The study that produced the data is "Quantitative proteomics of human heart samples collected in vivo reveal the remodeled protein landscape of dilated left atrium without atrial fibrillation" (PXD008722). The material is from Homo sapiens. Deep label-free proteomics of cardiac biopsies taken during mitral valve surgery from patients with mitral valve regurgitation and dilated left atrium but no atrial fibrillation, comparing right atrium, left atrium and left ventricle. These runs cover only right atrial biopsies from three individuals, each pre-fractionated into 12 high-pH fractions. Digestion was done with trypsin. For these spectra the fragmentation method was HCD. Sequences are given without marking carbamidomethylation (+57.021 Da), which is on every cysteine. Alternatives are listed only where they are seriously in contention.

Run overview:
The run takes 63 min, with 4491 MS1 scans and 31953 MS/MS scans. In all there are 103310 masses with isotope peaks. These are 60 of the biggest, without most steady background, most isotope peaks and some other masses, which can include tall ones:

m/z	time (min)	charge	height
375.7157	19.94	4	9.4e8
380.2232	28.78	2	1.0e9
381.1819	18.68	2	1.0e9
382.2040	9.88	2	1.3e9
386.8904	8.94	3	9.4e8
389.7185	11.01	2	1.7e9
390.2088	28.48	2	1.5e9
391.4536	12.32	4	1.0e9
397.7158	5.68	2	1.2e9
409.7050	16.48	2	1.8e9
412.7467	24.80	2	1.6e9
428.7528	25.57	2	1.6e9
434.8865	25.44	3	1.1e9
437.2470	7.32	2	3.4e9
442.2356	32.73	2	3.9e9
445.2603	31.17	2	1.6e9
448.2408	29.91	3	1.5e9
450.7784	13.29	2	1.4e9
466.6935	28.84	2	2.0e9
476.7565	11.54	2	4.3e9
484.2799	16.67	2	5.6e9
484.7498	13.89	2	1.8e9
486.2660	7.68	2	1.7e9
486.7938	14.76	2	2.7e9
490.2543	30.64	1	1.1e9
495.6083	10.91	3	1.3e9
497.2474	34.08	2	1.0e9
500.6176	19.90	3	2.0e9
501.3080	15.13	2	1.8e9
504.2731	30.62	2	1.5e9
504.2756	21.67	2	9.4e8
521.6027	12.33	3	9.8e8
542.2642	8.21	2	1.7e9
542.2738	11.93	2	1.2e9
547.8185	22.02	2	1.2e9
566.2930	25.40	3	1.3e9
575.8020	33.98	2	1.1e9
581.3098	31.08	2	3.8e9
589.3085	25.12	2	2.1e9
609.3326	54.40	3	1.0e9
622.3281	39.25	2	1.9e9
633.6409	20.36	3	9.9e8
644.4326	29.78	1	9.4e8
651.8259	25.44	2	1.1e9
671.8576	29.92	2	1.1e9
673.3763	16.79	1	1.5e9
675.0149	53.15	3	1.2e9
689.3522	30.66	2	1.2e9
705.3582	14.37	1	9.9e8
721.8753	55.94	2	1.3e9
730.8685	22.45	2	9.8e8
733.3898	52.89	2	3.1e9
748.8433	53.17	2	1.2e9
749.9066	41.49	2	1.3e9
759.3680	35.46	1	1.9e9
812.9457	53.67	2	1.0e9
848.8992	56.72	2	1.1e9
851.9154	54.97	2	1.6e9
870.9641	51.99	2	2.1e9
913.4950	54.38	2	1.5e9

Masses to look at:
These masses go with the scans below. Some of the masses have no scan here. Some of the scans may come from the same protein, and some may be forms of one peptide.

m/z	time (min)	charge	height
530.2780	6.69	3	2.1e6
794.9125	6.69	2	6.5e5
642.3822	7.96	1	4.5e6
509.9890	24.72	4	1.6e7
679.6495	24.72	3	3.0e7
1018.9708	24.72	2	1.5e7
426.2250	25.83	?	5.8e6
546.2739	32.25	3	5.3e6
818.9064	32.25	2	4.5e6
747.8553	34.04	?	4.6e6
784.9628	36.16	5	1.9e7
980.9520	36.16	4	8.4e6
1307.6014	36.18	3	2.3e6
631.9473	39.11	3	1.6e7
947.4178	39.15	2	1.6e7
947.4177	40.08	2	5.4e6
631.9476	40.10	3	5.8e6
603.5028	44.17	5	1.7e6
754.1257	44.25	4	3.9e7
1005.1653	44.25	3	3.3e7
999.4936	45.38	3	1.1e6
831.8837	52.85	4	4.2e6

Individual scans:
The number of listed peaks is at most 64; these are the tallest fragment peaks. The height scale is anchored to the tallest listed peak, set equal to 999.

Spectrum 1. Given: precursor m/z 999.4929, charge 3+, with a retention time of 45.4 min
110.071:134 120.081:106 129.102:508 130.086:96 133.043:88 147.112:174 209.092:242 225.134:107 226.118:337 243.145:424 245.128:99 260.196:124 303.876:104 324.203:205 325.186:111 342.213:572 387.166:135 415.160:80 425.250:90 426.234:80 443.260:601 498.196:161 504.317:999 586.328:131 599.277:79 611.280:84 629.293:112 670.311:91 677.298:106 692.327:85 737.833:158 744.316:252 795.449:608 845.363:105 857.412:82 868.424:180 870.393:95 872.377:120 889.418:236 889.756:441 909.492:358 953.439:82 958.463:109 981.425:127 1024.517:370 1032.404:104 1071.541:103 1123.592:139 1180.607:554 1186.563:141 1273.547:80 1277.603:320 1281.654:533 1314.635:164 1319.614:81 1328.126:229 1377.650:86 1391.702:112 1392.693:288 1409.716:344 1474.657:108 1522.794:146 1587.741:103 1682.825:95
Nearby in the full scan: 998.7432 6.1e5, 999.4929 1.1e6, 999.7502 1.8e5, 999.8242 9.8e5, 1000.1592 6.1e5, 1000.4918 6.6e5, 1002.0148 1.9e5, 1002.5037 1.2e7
Shortlist:
- NKVTPN[Ammonia-loss]GYTLDQCIQTGVDNPGHPFIK 70%
Source protein: Creatine kinase S-type, mitochondrial (CKMT2, P17540), if the peptide is right
Assigned peaks: 110.071 [immonium H], 120.081 [immonium F], 129.102 [y1-H2O], 130.086 [y1-NH3], 133.043 [immonium C(cam)], 147.112 [y1], 225.134 [b2-H2O], 226.118 [b2-NH3], 243.145 [b2], 245.128 [internal PF], 260.196 [y2], 324.203 [b3-H2O], 325.186 [b3-NH3], 342.213 [b3], 415.160 [internal PN[Ammonia-loss]GY], 425.250 [b4-H2O], 426.234 [b4-NH3], 443.260 [b4], 504.317 [y4], 629.293 [internal PN[Ammonia-loss]GYTL], 737.833 [b13^2+], 795.449 [y7], 857.412 [b8], 909.492 [y8], 958.463 [b9], 1024.517 [y9], 1071.541 [b10], 1123.592 [y10], 1180.607 [y11], 1186.563 [b11], 1277.603 [y23^2+], 1281.654 [y12], 1314.635 [b12], 1319.614 [y24-NH3^2+], 1328.126 [y24^2+], 1377.650 [y25^2+], 1391.702 [y13-H2O], 1392.693 [y13-NH3], 1409.716 [y13], 1474.657 [b13], 1522.794 [y14], 1587.741 [b14], 1682.825 [y15]

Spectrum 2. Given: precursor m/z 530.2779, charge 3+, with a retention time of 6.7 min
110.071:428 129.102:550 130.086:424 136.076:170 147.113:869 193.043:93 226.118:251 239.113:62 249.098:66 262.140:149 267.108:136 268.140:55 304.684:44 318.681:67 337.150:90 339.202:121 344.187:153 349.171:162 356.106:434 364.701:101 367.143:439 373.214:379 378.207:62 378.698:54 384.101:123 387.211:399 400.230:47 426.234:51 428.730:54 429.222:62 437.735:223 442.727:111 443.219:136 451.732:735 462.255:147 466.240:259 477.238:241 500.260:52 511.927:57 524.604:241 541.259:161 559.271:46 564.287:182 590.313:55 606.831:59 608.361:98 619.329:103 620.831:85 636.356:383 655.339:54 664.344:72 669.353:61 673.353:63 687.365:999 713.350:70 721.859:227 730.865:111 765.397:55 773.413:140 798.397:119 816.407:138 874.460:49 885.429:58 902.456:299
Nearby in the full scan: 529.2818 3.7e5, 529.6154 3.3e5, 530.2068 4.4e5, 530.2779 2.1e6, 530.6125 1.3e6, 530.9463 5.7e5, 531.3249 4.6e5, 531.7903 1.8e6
Shortlist:
- KDRVHHEPQLSDK 99%
Source protein: Calumenin (CALU, O43852)
Assigned peaks: 110.071 [immonium H], 129.102 [y1-H2O], 130.086 [y1-NH3], 147.113 [y1], 226.118 [b2-H2O], 239.113 [internal HE-CO], 249.098 [internal HE-H2O], 262.140 [y2], 267.108 [internal HE], 318.681 [b5^2+], 339.202 [internal PQL], 344.187 [y6^2+], 349.171 [y3], 378.207 [b6-H2O^2+], 378.698 [b6-NH3^2+], 387.211 [b6^2+], 400.230 [b3], 426.234 [internal PQLS], 442.727 [b7-H2O^2+], 443.219 [b7-NH3^2+], 451.732 [b7^2+], 462.255 [y4], 477.238 [y8^2+], 500.260 [b8^2+], 524.604 [prec-NH3^3+], 541.259 [internal PQLSD], 564.287 [b9^2+], 590.313 [y5], 608.361 [a5], 619.329 [b5-NH3], 620.831 [b10^2+], 636.356 [b5], 655.339 [b11-H2O^2+], 664.344 [b11^2+], 669.353 [y6-H2O], 673.353 [y11^2+], 687.365 [y6], 713.350 [b12-NH3^2+], 721.859 [b12^2+], 730.865 [y12^2+], 773.413 [b6], 798.397 [y7-H2O], 816.407 [y7], 874.460 [a7], 885.429 [b7-NH3], 902.456 [b7]

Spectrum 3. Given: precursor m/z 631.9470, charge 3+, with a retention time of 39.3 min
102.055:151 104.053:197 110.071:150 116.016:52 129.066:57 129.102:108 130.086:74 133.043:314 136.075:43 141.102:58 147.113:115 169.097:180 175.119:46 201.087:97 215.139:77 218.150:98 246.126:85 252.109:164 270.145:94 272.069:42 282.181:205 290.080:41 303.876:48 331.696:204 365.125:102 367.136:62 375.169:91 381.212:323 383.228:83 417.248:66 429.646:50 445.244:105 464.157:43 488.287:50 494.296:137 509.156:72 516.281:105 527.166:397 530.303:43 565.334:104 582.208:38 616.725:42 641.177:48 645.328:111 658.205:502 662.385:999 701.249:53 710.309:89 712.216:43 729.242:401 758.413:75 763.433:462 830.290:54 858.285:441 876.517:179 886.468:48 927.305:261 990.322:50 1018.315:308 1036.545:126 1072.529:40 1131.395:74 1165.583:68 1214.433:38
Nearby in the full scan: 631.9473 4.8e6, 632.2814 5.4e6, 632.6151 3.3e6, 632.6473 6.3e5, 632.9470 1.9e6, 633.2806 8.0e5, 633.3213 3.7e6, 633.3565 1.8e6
Shortlist:
- HNN[Deamidated]CMAECLTPAIYAK 98%
Source protein: Creatine kinase S-type, mitochondrial (CKMT2, P17540)
Assigned peaks: 102.055 [immonium E], 104.053 [immonium M], 110.071 [immonium H], 129.102 [y1-H2O], 130.086 [y1-NH3], 133.043 [immonium C(cam)], 136.075 [immonium Y], 141.102 [internal PA-CO], 147.113 [y1], 169.097 [internal PA], 201.087 [internal AE], 215.139 [internal LT], 218.150 [y2], 252.109 [b2], 270.145 [internal TPA], 272.069 [internal EC-H2O], 282.181 [internal PAI], 290.080 [internal EC], 331.696 [y6^2+], 365.125 [b6^2+], 367.136 [b3], 375.169 [internal CLT], 381.212 [y3], 383.228 [internal LTPA], 429.646 [b7^2+], 445.244 [internal PAIY], 494.296 [y4], 509.156 [b4-H2O], 516.281 [internal PAIYA], 527.166 [b4], 565.334 [y5], 616.725 [b10^2+], 641.177 [b5-NH3], 658.205 [b5], 662.385 [y6], 701.249 [a6], 712.216 [b6-NH3], 729.242 [b6], 763.433 [y7], 830.290 [a7], 858.285 [b7], 876.517 [y8], 990.322 [a8], 1018.315 [b8], 1036.545 [y9], 1131.395 [b9], 1165.583 [y10], 1214.433 [b10-H2O]

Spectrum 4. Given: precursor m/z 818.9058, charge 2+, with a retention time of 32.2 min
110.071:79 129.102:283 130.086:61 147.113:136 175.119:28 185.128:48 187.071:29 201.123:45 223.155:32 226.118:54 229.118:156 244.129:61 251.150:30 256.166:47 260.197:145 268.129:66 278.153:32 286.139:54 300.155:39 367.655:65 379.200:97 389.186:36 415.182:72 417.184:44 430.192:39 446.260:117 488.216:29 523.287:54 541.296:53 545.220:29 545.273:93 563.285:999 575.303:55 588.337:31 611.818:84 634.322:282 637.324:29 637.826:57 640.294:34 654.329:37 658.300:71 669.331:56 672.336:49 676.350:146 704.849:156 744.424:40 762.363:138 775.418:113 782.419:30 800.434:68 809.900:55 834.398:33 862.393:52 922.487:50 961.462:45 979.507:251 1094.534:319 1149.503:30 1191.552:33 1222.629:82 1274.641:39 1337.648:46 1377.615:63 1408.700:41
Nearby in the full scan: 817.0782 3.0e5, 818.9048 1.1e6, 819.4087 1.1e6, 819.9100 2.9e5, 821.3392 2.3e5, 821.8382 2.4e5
Shortlist:
- IDADKDGFVTEGELK 99%
Source protein: a variant or close relative of Calumenin (CALU, O43852)
Assigned peaks: 129.102 [y1-H2O], 130.086 [y1-NH3], 147.113 [y1], 187.071 [internal DA], 201.123 [a2], 229.118 [b2], 244.129 [internal DK], 260.197 [y2], 300.155 [b3], 415.182 [b4], 430.192 [internal DADK], 446.260 [y4], 575.303 [y5], 611.818 [y11^2+], 640.294 [b6-H2O], 658.300 [b6], 669.331 [y12^2+], 676.350 [y6], 704.849 [y13^2+], 762.363 [y14^2+], 775.418 [y7], 809.900 [prec-H2O^2+], 834.398 [a8], 862.393 [b8], 922.487 [y8], 961.462 [b9], 979.507 [y9], 1094.534 [y10], 1191.552 [b11], 1222.629 [y11], 1337.648 [y12], 1377.615 [b13], 1408.700 [y13]

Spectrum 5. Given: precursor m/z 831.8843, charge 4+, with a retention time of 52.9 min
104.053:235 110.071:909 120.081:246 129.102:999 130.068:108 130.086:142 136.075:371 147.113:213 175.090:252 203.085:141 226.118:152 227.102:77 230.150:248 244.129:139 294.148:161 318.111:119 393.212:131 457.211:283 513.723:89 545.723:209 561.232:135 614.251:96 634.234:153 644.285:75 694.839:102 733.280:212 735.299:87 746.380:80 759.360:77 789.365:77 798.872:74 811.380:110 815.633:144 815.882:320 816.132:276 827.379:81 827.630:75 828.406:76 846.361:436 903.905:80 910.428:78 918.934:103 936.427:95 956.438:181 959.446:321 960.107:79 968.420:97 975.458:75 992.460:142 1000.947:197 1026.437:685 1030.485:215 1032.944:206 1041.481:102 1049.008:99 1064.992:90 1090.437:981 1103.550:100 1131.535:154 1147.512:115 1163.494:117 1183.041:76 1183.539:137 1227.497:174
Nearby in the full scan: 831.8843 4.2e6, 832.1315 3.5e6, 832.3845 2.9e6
Shortlist:
- MADKDGDLIATKEEFTAFLHPEEYDYM[Oxidation]K with an M+1 precursor 99%
Source protein: Calumenin (CALU, O43852)
Assigned peaks: 104.053 [immonium M], 110.071 [immonium H], 120.081 [immonium F], 129.102 [y1-H2O], 130.086 [y1-NH3], 136.075 [immonium Y], 147.113 [y1], 175.090 [a2], 203.085 [b2], 227.102 [internal PE], 230.150 [y2-CH4SO], 244.129 [internal DK], 294.148 [y2], 318.111 [b3], 393.212 [y3-CH4SO], 457.211 [y3], 513.723 [y8-CH4SO^2+], 545.723 [y8^2+], 561.232 [b5], 614.251 [y9^2+], 634.234 [internal PEEYD], 694.839 [b13^2+], 733.280 [b7], 735.299 [y5], 759.360 [b14^2+], 798.872 [y27^4+], 815.633 [prec-CH4SO^4+], 815.882 [prec-CH4SO^4+ isotope], 816.132 [prec-CH4SO^4+ 2nd isotope], 827.379 [prec-NH3^4+], 827.630 [prec-NH3^4+ isotope], 846.361 [b8], 903.905 [y14^2+], 910.428 [b17-NH3^2+], 918.934 [b17^2+], 936.427 [y15-CH4SO^2+], 956.438 [b25^3+], 959.446 [b9], 960.107 [y24^3+], 968.420 [y15^2+], 1000.947 [y16-CH4SO^2+], 1026.437 [y8-CH4SO], 1030.485 [b10], 1032.944 [y16^2+], 1049.008 [b19^2+], 1090.437 [y8], 1131.535 [b11], 1147.512 [y18^2+], 1163.494 [y9-CH4SO], 1183.041 [y19^2+], 1183.539 [y19^2+ isotope], 1227.497 [y9]

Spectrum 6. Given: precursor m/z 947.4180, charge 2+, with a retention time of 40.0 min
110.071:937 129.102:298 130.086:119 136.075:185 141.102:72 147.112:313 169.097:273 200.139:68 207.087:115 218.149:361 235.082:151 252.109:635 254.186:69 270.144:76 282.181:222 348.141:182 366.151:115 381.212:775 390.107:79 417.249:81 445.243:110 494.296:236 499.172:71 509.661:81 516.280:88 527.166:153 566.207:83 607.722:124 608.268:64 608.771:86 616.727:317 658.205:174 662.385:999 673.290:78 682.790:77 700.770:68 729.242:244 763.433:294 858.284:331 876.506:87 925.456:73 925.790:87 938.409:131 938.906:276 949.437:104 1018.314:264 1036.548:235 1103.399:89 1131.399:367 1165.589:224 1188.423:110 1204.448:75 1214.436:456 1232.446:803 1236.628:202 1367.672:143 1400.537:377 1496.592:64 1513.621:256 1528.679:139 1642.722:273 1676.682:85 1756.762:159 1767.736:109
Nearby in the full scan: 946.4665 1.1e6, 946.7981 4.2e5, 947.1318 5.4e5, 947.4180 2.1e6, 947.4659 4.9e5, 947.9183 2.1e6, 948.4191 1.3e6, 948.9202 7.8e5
The same neutral mass as scan 3, in a different charge state. Recurring here: that scan's y1, y2, y3, y4, y6, y7, y9 and y10.
Shortlist:
- HNN[Deamidated]CMAECLTPAIYAK 95%
Source protein: Creatine kinase S-type, mitochondrial (CKMT2, P17540)
Assigned peaks: 110.071 [immonium H], 129.102 [y1-H2O], 130.086 [y1-NH3], 136.075 [immonium Y], 141.102 [internal PA-CO], 147.112 [y1], 169.097 [internal PA], 200.139 [y2-H2O], 218.149 [y2], 235.082 [b2-NH3], 252.109 [b2], 270.144 [internal TPA], 282.181 [internal PAI], 381.212 [y3], 390.107 [internal NN[Deamidated]C], 445.243 [internal PAIY], 494.296 [y4], 499.172 [a4], 509.661 [b8^2+], 516.280 [internal PAIYA], 527.166 [b4], 566.207 [b9^2+], 607.722 [b10-H2O^2+], 616.727 [b10^2+], 658.205 [b5], 662.385 [y6], 700.770 [b12^2+], 729.242 [b6], 763.433 [y7], 858.284 [b7], 938.409 [prec-H2O^2+], 938.906 [prec-NH3^2+], 1018.314 [b8], 1036.548 [y9], 1103.399 [a9], 1131.399 [b9], 1165.589 [y10], 1204.448 [a10], 1214.436 [b10-H2O], 1232.446 [b10], 1236.628 [y11], 1367.672 [y12], 1400.537 [b12], 1496.592 [b13-NH3], 1513.621 [b13], 1642.722 [y14], 1676.682 [b14], 1756.762 [y15]

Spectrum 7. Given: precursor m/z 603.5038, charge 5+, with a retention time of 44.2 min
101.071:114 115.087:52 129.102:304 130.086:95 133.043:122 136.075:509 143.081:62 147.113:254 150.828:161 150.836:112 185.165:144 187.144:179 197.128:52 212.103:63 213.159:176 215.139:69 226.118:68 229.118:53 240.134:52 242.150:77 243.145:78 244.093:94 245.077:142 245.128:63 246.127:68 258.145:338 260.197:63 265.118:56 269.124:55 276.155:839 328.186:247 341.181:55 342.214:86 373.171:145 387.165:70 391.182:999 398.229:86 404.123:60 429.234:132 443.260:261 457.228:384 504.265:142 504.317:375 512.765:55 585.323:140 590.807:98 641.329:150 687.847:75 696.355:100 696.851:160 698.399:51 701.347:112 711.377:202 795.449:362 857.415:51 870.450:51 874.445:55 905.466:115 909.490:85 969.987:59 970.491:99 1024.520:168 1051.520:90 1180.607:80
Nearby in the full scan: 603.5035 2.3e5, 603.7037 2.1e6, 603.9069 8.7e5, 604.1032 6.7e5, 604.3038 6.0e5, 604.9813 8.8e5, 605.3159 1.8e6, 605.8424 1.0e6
Shortlist:
- NKVTPNGYTLDQCIQTGVDNPGHPFIK 99%
Source protein: Creatine kinase S-type, mitochondrial (CKMT2, P17540)
Assigned peaks: 101.071 [immonium Q], 129.102 [y1-H2O], 130.086 [y1-NH3], 133.043 [immonium C(cam)], 136.075 [immonium Y], 147.113 [y1], 226.118 [b2-NH3], 240.134 [internal TGV-H2O], 243.145 [b2], 258.145 [internal TGV], 260.197 [y2], 269.124 [internal PNG], 342.214 [b3], 373.171 [internal TGVD], 398.229 [y7^2+], 404.123 [internal DQC], 443.260 [b4], 504.317 [y4], 512.765 [y9^2+], 590.807 [y11^2+], 641.329 [y12^2+], 696.355 [y13-H2O^2+], 696.851 [y13-NH3^2+], 698.399 [y6], 711.377 [b7], 795.449 [y7], 857.415 [b8-NH3], 874.445 [b8], 909.490 [y8], 1024.520 [y9], 1180.607 [y11]

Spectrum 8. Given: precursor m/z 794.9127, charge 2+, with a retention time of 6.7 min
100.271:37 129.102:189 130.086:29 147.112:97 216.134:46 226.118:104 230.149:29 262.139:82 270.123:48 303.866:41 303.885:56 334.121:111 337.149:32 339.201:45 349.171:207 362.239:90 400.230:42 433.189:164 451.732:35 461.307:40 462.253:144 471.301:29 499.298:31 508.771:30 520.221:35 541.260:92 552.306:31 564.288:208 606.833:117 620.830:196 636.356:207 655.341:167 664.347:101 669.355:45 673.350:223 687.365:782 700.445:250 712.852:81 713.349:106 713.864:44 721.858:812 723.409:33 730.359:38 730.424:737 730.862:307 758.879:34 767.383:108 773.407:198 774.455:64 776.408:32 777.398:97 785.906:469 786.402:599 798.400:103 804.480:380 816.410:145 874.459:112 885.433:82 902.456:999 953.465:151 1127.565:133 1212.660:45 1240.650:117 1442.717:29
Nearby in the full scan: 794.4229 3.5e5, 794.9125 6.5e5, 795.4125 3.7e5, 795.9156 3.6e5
Same neutral mass as scan 2, at another charge and at about the same time. Recurring here: scan 2's y1, y2, y3, y4, y6, y7, y11^2+ and y12^2+.
Shortlist:
- KDRVHHEPQLSDK 99%
Source protein: Calumenin (CALU, O43852)
Assigned peaks: 129.102 [y1-H2O], 130.086 [y1-NH3], 147.112 [y1], 216.134 [a2], 226.118 [b2-H2O], 262.139 [y2], 339.201 [internal PQL], 349.171 [y3], 400.230 [b3], 451.732 [b7^2+], 462.253 [y4], 471.301 [a4], 499.298 [b4], 541.260 [internal PQLSD], 564.288 [b9^2+], 620.830 [b10^2+], 636.356 [b5], 655.341 [b11-H2O^2+], 664.347 [b11^2+], 669.355 [y6-H2O], 673.350 [y11^2+], 687.365 [y6], 712.852 [b12-H2O^2+], 713.349 [b12-NH3^2+], 721.858 [b12^2+], 730.862 [y12^2+], 773.407 [b6], 785.906 [prec-H2O^2+], 786.402 [prec-NH3^2+], 798.400 [y7-H2O], 816.410 [y7], 874.459 [a7], 885.433 [b7-NH3], 902.456 [b7], 953.465 [y8], 1127.565 [b9], 1212.660 [a10], 1240.650 [b10], 1442.717 [b12]

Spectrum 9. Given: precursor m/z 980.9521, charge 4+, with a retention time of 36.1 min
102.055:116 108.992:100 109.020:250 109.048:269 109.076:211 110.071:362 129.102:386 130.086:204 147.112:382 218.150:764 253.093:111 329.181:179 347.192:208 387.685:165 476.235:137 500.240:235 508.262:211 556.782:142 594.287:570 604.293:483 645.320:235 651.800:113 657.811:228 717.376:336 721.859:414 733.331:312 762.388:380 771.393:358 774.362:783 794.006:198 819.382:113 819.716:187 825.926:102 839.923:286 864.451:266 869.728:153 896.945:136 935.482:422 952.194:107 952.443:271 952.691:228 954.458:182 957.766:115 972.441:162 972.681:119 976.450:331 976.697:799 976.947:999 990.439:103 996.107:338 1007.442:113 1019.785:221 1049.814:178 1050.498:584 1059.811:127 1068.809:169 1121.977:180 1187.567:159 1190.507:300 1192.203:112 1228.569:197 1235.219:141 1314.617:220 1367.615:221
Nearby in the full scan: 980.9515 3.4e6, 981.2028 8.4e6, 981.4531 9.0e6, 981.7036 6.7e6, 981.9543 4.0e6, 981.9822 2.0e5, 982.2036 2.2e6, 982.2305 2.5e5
Shortlist:
- DRVHHEPQLSDKVHNDAQSFDYDHDAFLGAEEAK 99%
Source protein: Calumenin (CALU, O43852)
Assigned peaks: 102.055 [immonium E], 110.071 [immonium H], 129.102 [y1-H2O], 130.086 [y1-NH3], 147.112 [y1], 218.150 [y2], 253.093 [internal DH], 329.181 [y3-H2O], 347.192 [y3], 387.685 [b6^2+], 476.235 [y4], 500.240 [b8^2+], 508.262 [b4], 556.782 [b9^2+], 594.287 [y11^2+], 604.293 [y6], 645.320 [b5], 651.800 [y12^2+], 657.811 [b11^2+], 717.376 [y7], 721.859 [b12^2+], 733.331 [y13^2+], 762.388 [b13-H2O^2+], 771.393 [b13^2+], 774.362 [b6], 794.006 [y21^3+], 819.382 [b21^3+], 819.716 [b21^3+ isotope], 839.923 [b14^2+], 864.451 [y8], 869.728 [y23^3+], 896.945 [b15^2+], 935.482 [y9], 952.194 [y33^4+], 952.443 [y33^4+ isotope], 952.691 [y33^4+ 2nd isotope], 954.458 [b16^2+], 957.766 [b24^3+], 976.450 [prec-H2O^4+], 976.697 [prec-NH3^4+], 976.947 [prec-NH3^4+ isotope], 996.107 [b25^3+], 1007.442 [y18^2+], 1019.785 [b26^3+], 1049.814 [y28^3+], 1068.809 [b27^3+], 1121.977 [y20^2+], 1187.567 [y11], 1190.507 [y21^2+], 1192.203 [b31^3+], 1228.569 [b21^2+], 1235.219 [b32^3+], 1314.617 [b11], 1367.615 [b23^2+]

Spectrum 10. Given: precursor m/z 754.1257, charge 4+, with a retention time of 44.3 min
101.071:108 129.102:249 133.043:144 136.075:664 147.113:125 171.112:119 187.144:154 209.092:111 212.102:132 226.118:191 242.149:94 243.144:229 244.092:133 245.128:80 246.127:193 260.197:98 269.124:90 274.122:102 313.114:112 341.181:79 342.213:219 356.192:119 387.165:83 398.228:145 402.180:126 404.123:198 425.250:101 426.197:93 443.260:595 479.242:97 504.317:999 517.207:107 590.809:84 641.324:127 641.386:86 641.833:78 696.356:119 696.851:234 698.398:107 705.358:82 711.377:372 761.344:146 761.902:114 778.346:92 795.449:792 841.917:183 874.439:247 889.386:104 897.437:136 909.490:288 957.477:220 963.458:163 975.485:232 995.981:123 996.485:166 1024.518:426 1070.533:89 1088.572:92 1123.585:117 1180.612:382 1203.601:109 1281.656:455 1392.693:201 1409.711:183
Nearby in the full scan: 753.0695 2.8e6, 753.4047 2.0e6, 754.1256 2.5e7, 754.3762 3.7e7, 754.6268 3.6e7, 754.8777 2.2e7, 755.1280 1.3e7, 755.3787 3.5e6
Same neutral mass as scan 7, in a different charge state and at about the same time. The peaks in common include scan 7's y4, y6, y7, y7^2+, y8, y9, y11 and y11^2+.
Shortlist:
- NKVTPNGYTLDQCIQTGVDNPGHPFIK 99%
Source protein: Creatine kinase S-type, mitochondrial (CKMT2, P17540)
Assigned peaks: 101.071 [immonium Q], 129.102 [y1-H2O], 133.043 [immonium C(cam)], 136.075 [immonium Y], 147.113 [y1], 212.102 [internal PN], 226.118 [b2-NH3], 242.149 [internal IQ], 243.144 [b2], 244.092 [internal DQ], 245.128 [internal PF], 246.127 [internal CI-CO], 260.197 [y2], 269.124 [internal PNG], 274.122 [internal CI], 342.213 [b3], 356.192 [b7^2+], 398.228 [y7^2+], 402.180 [internal QCI], 404.123 [internal DQC], 425.250 [b4-H2O], 426.197 [internal VDNP], 443.260 [b4], 479.242 [b9-H2O^2+], 504.317 [y4], 517.207 [internal LDQC], 590.809 [y11^2+], 696.356 [y13-H2O^2+], 696.851 [y13-NH3^2+], 698.398 [y6], 705.358 [y13^2+], 711.377 [b7], 761.902 [y14^2+], 795.449 [y7], 841.917 [y15^2+], 874.439 [b8], 897.437 [y16-NH3^2+], 909.490 [y8], 957.477 [b9-H2O], 963.458 [y17^2+], 975.485 [b9], 1024.518 [y9], 1070.533 [y19^2+], 1088.572 [b10], 1123.585 [y10], 1180.612 [y11], 1203.601 [b11], 1281.656 [y12], 1392.693 [y13-NH3], 1409.711 [y13]

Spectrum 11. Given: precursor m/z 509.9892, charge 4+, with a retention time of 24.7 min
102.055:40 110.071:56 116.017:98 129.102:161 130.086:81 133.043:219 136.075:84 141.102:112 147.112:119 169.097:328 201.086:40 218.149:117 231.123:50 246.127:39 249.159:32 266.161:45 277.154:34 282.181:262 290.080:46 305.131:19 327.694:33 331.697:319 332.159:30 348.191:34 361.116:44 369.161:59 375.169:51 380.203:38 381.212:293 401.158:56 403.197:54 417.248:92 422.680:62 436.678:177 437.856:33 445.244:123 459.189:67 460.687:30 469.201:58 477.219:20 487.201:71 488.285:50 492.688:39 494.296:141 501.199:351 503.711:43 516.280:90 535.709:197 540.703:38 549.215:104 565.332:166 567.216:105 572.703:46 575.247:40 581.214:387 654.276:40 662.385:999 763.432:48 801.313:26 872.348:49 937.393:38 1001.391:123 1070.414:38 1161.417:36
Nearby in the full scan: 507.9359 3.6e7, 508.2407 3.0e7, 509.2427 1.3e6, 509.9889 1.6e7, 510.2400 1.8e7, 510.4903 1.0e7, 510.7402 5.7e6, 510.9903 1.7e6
Relative to scan 6, the neutral mass is about 143.11 Da heavier. Recurring here: that scan's y1, y2, y3, y4, y6 and y7. Shifted by that mass, divided by the ion's charge: scan 6's b5 to 801.313 (b6 here), b6 to 872.348 (b7 here), b7 to 1001.391 (b8 here), b8 to 1161.417 (b9 here), b8^2+ to 581.214 (b9^2+ here).
Shortlist:
- KHNNCM[Oxidation]AECLTPAIYAK 99%
Source protein: Creatine kinase S-type, mitochondrial (CKMT2, P17540)
Assigned peaks: 102.055 [immonium E], 110.071 [immonium H], 129.102 [y1-H2O], 130.086 [y1-NH3], 133.043 [immonium C(cam)], 136.075 [immonium Y], 141.102 [internal PA-CO], 147.112 [y1], 169.097 [internal PA], 201.086 [internal AE], 218.149 [y2], 249.159 [internal IY-CO], 266.161 [b2], 277.154 [internal IY], 282.181 [internal PAI], 290.080 [internal EC], 331.697 [y6^2+], 348.191 [internal AIY], 361.116 [internal AEC], 375.169 [internal CLT], 380.203 [b3], 381.212 [y3], 401.158 [b6^2+], 436.678 [b7^2+], 445.244 [internal PAIY], 459.189 [b11^3+], 477.219 [b4-NH3], 492.688 [b8-NH3^2+], 494.296 [y4], 501.199 [b8^2+], 516.280 [internal PAIYA], 565.332 [y5], 572.703 [b9-NH3^2+], 581.214 [b9^2+], 654.276 [b5], 662.385 [y6], 763.432 [y7], 801.313 [b6], 872.348 [b7], 937.393 [b8-CH4SO], 1001.391 [b8], 1161.417 [b9]

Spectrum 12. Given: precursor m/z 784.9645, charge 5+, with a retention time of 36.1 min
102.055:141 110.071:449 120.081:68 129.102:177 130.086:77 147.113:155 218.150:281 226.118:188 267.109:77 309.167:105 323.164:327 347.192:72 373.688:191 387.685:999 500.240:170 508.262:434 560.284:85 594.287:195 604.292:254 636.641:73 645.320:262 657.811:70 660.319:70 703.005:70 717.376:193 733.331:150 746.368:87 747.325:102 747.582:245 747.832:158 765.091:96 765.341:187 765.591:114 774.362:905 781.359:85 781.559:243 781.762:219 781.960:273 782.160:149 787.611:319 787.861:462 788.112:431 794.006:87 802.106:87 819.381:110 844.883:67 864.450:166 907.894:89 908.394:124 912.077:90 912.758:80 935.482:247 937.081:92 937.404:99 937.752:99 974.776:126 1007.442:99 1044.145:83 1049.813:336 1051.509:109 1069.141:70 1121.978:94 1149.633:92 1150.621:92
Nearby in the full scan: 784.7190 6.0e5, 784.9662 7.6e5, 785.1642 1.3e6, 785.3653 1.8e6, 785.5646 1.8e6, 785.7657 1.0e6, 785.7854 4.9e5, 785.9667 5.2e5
The same neutral mass as scan 9, in a different charge state and at about the same time. Shared peaks include that scan's y8, y9, y11^2+, y13^2+, y18^2+, y20^2+, y21^3+ and y28^3+.
Shortlist:
- DRVHHEPQLSDKVHNDAQSFDYDHDAFLGAEEAK 99%
Source protein: Calumenin (CALU, O43852)
Assigned peaks: 102.055 [immonium E], 110.071 [immonium H], 120.081 [immonium F], 129.102 [y1-H2O], 130.086 [y1-NH3], 147.113 [y1], 218.150 [y2], 226.118 [internal PQ], 267.109 [internal HE], 323.164 [b5^2+], 347.192 [y3], 387.685 [b6^2+], 500.240 [b8^2+], 508.262 [b4], 560.284 [b14^3+], 594.287 [y11^2+], 604.292 [y6], 636.641 [b16^3+], 645.320 [b5], 657.811 [b11^2+], 660.319 [b17^3+], 703.005 [b18^3+], 717.376 [y7], 733.331 [y13^2+], 746.368 [a6], 774.362 [b6], 781.359 [prec-H2O^5+], 781.559 [prec-NH3^5+], 781.762 [prec-NH3^5+ isotope], 781.960 [prec-NH3^5+ 2nd isotope], 782.160 [prec-NH3^5+ 3rd isotope], 794.006 [y21^3+], 819.381 [b21^3+], 864.450 [y8], 907.894 [y16^2+], 908.394 [y16^2+ isotope], 912.077 [b23^3+], 935.482 [y9], 937.081 [y25^3+], 974.776 [y26^3+], 1007.442 [y18^2+], 1049.813 [y28^3+], 1121.978 [y20^2+]

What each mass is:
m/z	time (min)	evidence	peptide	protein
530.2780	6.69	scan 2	KDRVHHEPQLSDK	CALU
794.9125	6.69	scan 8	KDRVHHEPQLSDK	CALU
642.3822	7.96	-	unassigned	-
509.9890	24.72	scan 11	KHNNCM[Oxidation]AECLTPAIYAK	CKMT2
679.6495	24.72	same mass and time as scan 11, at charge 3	KHNNCM[Oxidation]AECLTPAIYAK	CKMT2
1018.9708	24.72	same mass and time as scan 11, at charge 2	KHNNCM[Oxidation]AECLTPAIYAK	CKMT2
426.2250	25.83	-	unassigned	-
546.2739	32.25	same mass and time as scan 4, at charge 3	IDADKDGFVTEGELK	a variant or close relative of CALU
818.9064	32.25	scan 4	IDADKDGFVTEGELK	a variant or close relative of CALU
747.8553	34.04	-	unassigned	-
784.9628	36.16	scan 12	DRVHHEPQLSDKVHNDAQSFDYDHDAFLGAEEAK	CALU
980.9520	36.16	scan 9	DRVHHEPQLSDKVHNDAQSFDYDHDAFLGAEEAK	CALU
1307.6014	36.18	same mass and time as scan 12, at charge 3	DRVHHEPQLSDKVHNDAQSFDYDHDAFLGAEEAK	CALU
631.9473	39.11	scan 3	HNN[Deamidated]CMAECLTPAIYAK	CKMT2
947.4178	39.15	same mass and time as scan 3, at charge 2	HNN[Deamidated]CMAECLTPAIYAK	CKMT2
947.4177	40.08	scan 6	HNN[Deamidated]CMAECLTPAIYAK	CKMT2
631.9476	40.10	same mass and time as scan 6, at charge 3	HNN[Deamidated]CMAECLTPAIYAK	CKMT2
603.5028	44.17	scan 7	NKVTPNGYTLDQCIQTGVDNPGHPFIK	CKMT2
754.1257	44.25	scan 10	NKVTPNGYTLDQCIQTGVDNPGHPFIK	CKMT2
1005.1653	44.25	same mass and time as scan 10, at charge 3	NKVTPNGYTLDQCIQTGVDNPGHPFIK	CKMT2
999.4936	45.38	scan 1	NKVTPN[Ammonia-loss]GYTLDQCIQTGVDNPGHPFIK (uncertain)	CKMT2, if the peptide is right
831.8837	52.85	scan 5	MADKDGDLIATKEEFTAFLHPEEYDYM[Oxidation]K with an M+1 precursor	CALU

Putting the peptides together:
- Scans 2, 4, 5, 8, 9 and 12: 4 peptides of Calumenin (CALU, O43852) or of its close relatives.
- Scans 3, 6, 7, 10 and 11: 3 peptides of Creatine kinase S-type, mitochondrial (CKMT2, P17540). These scans cover residues 59-75 and 78-104 of its 419 residues. Scan 1 may belong here too.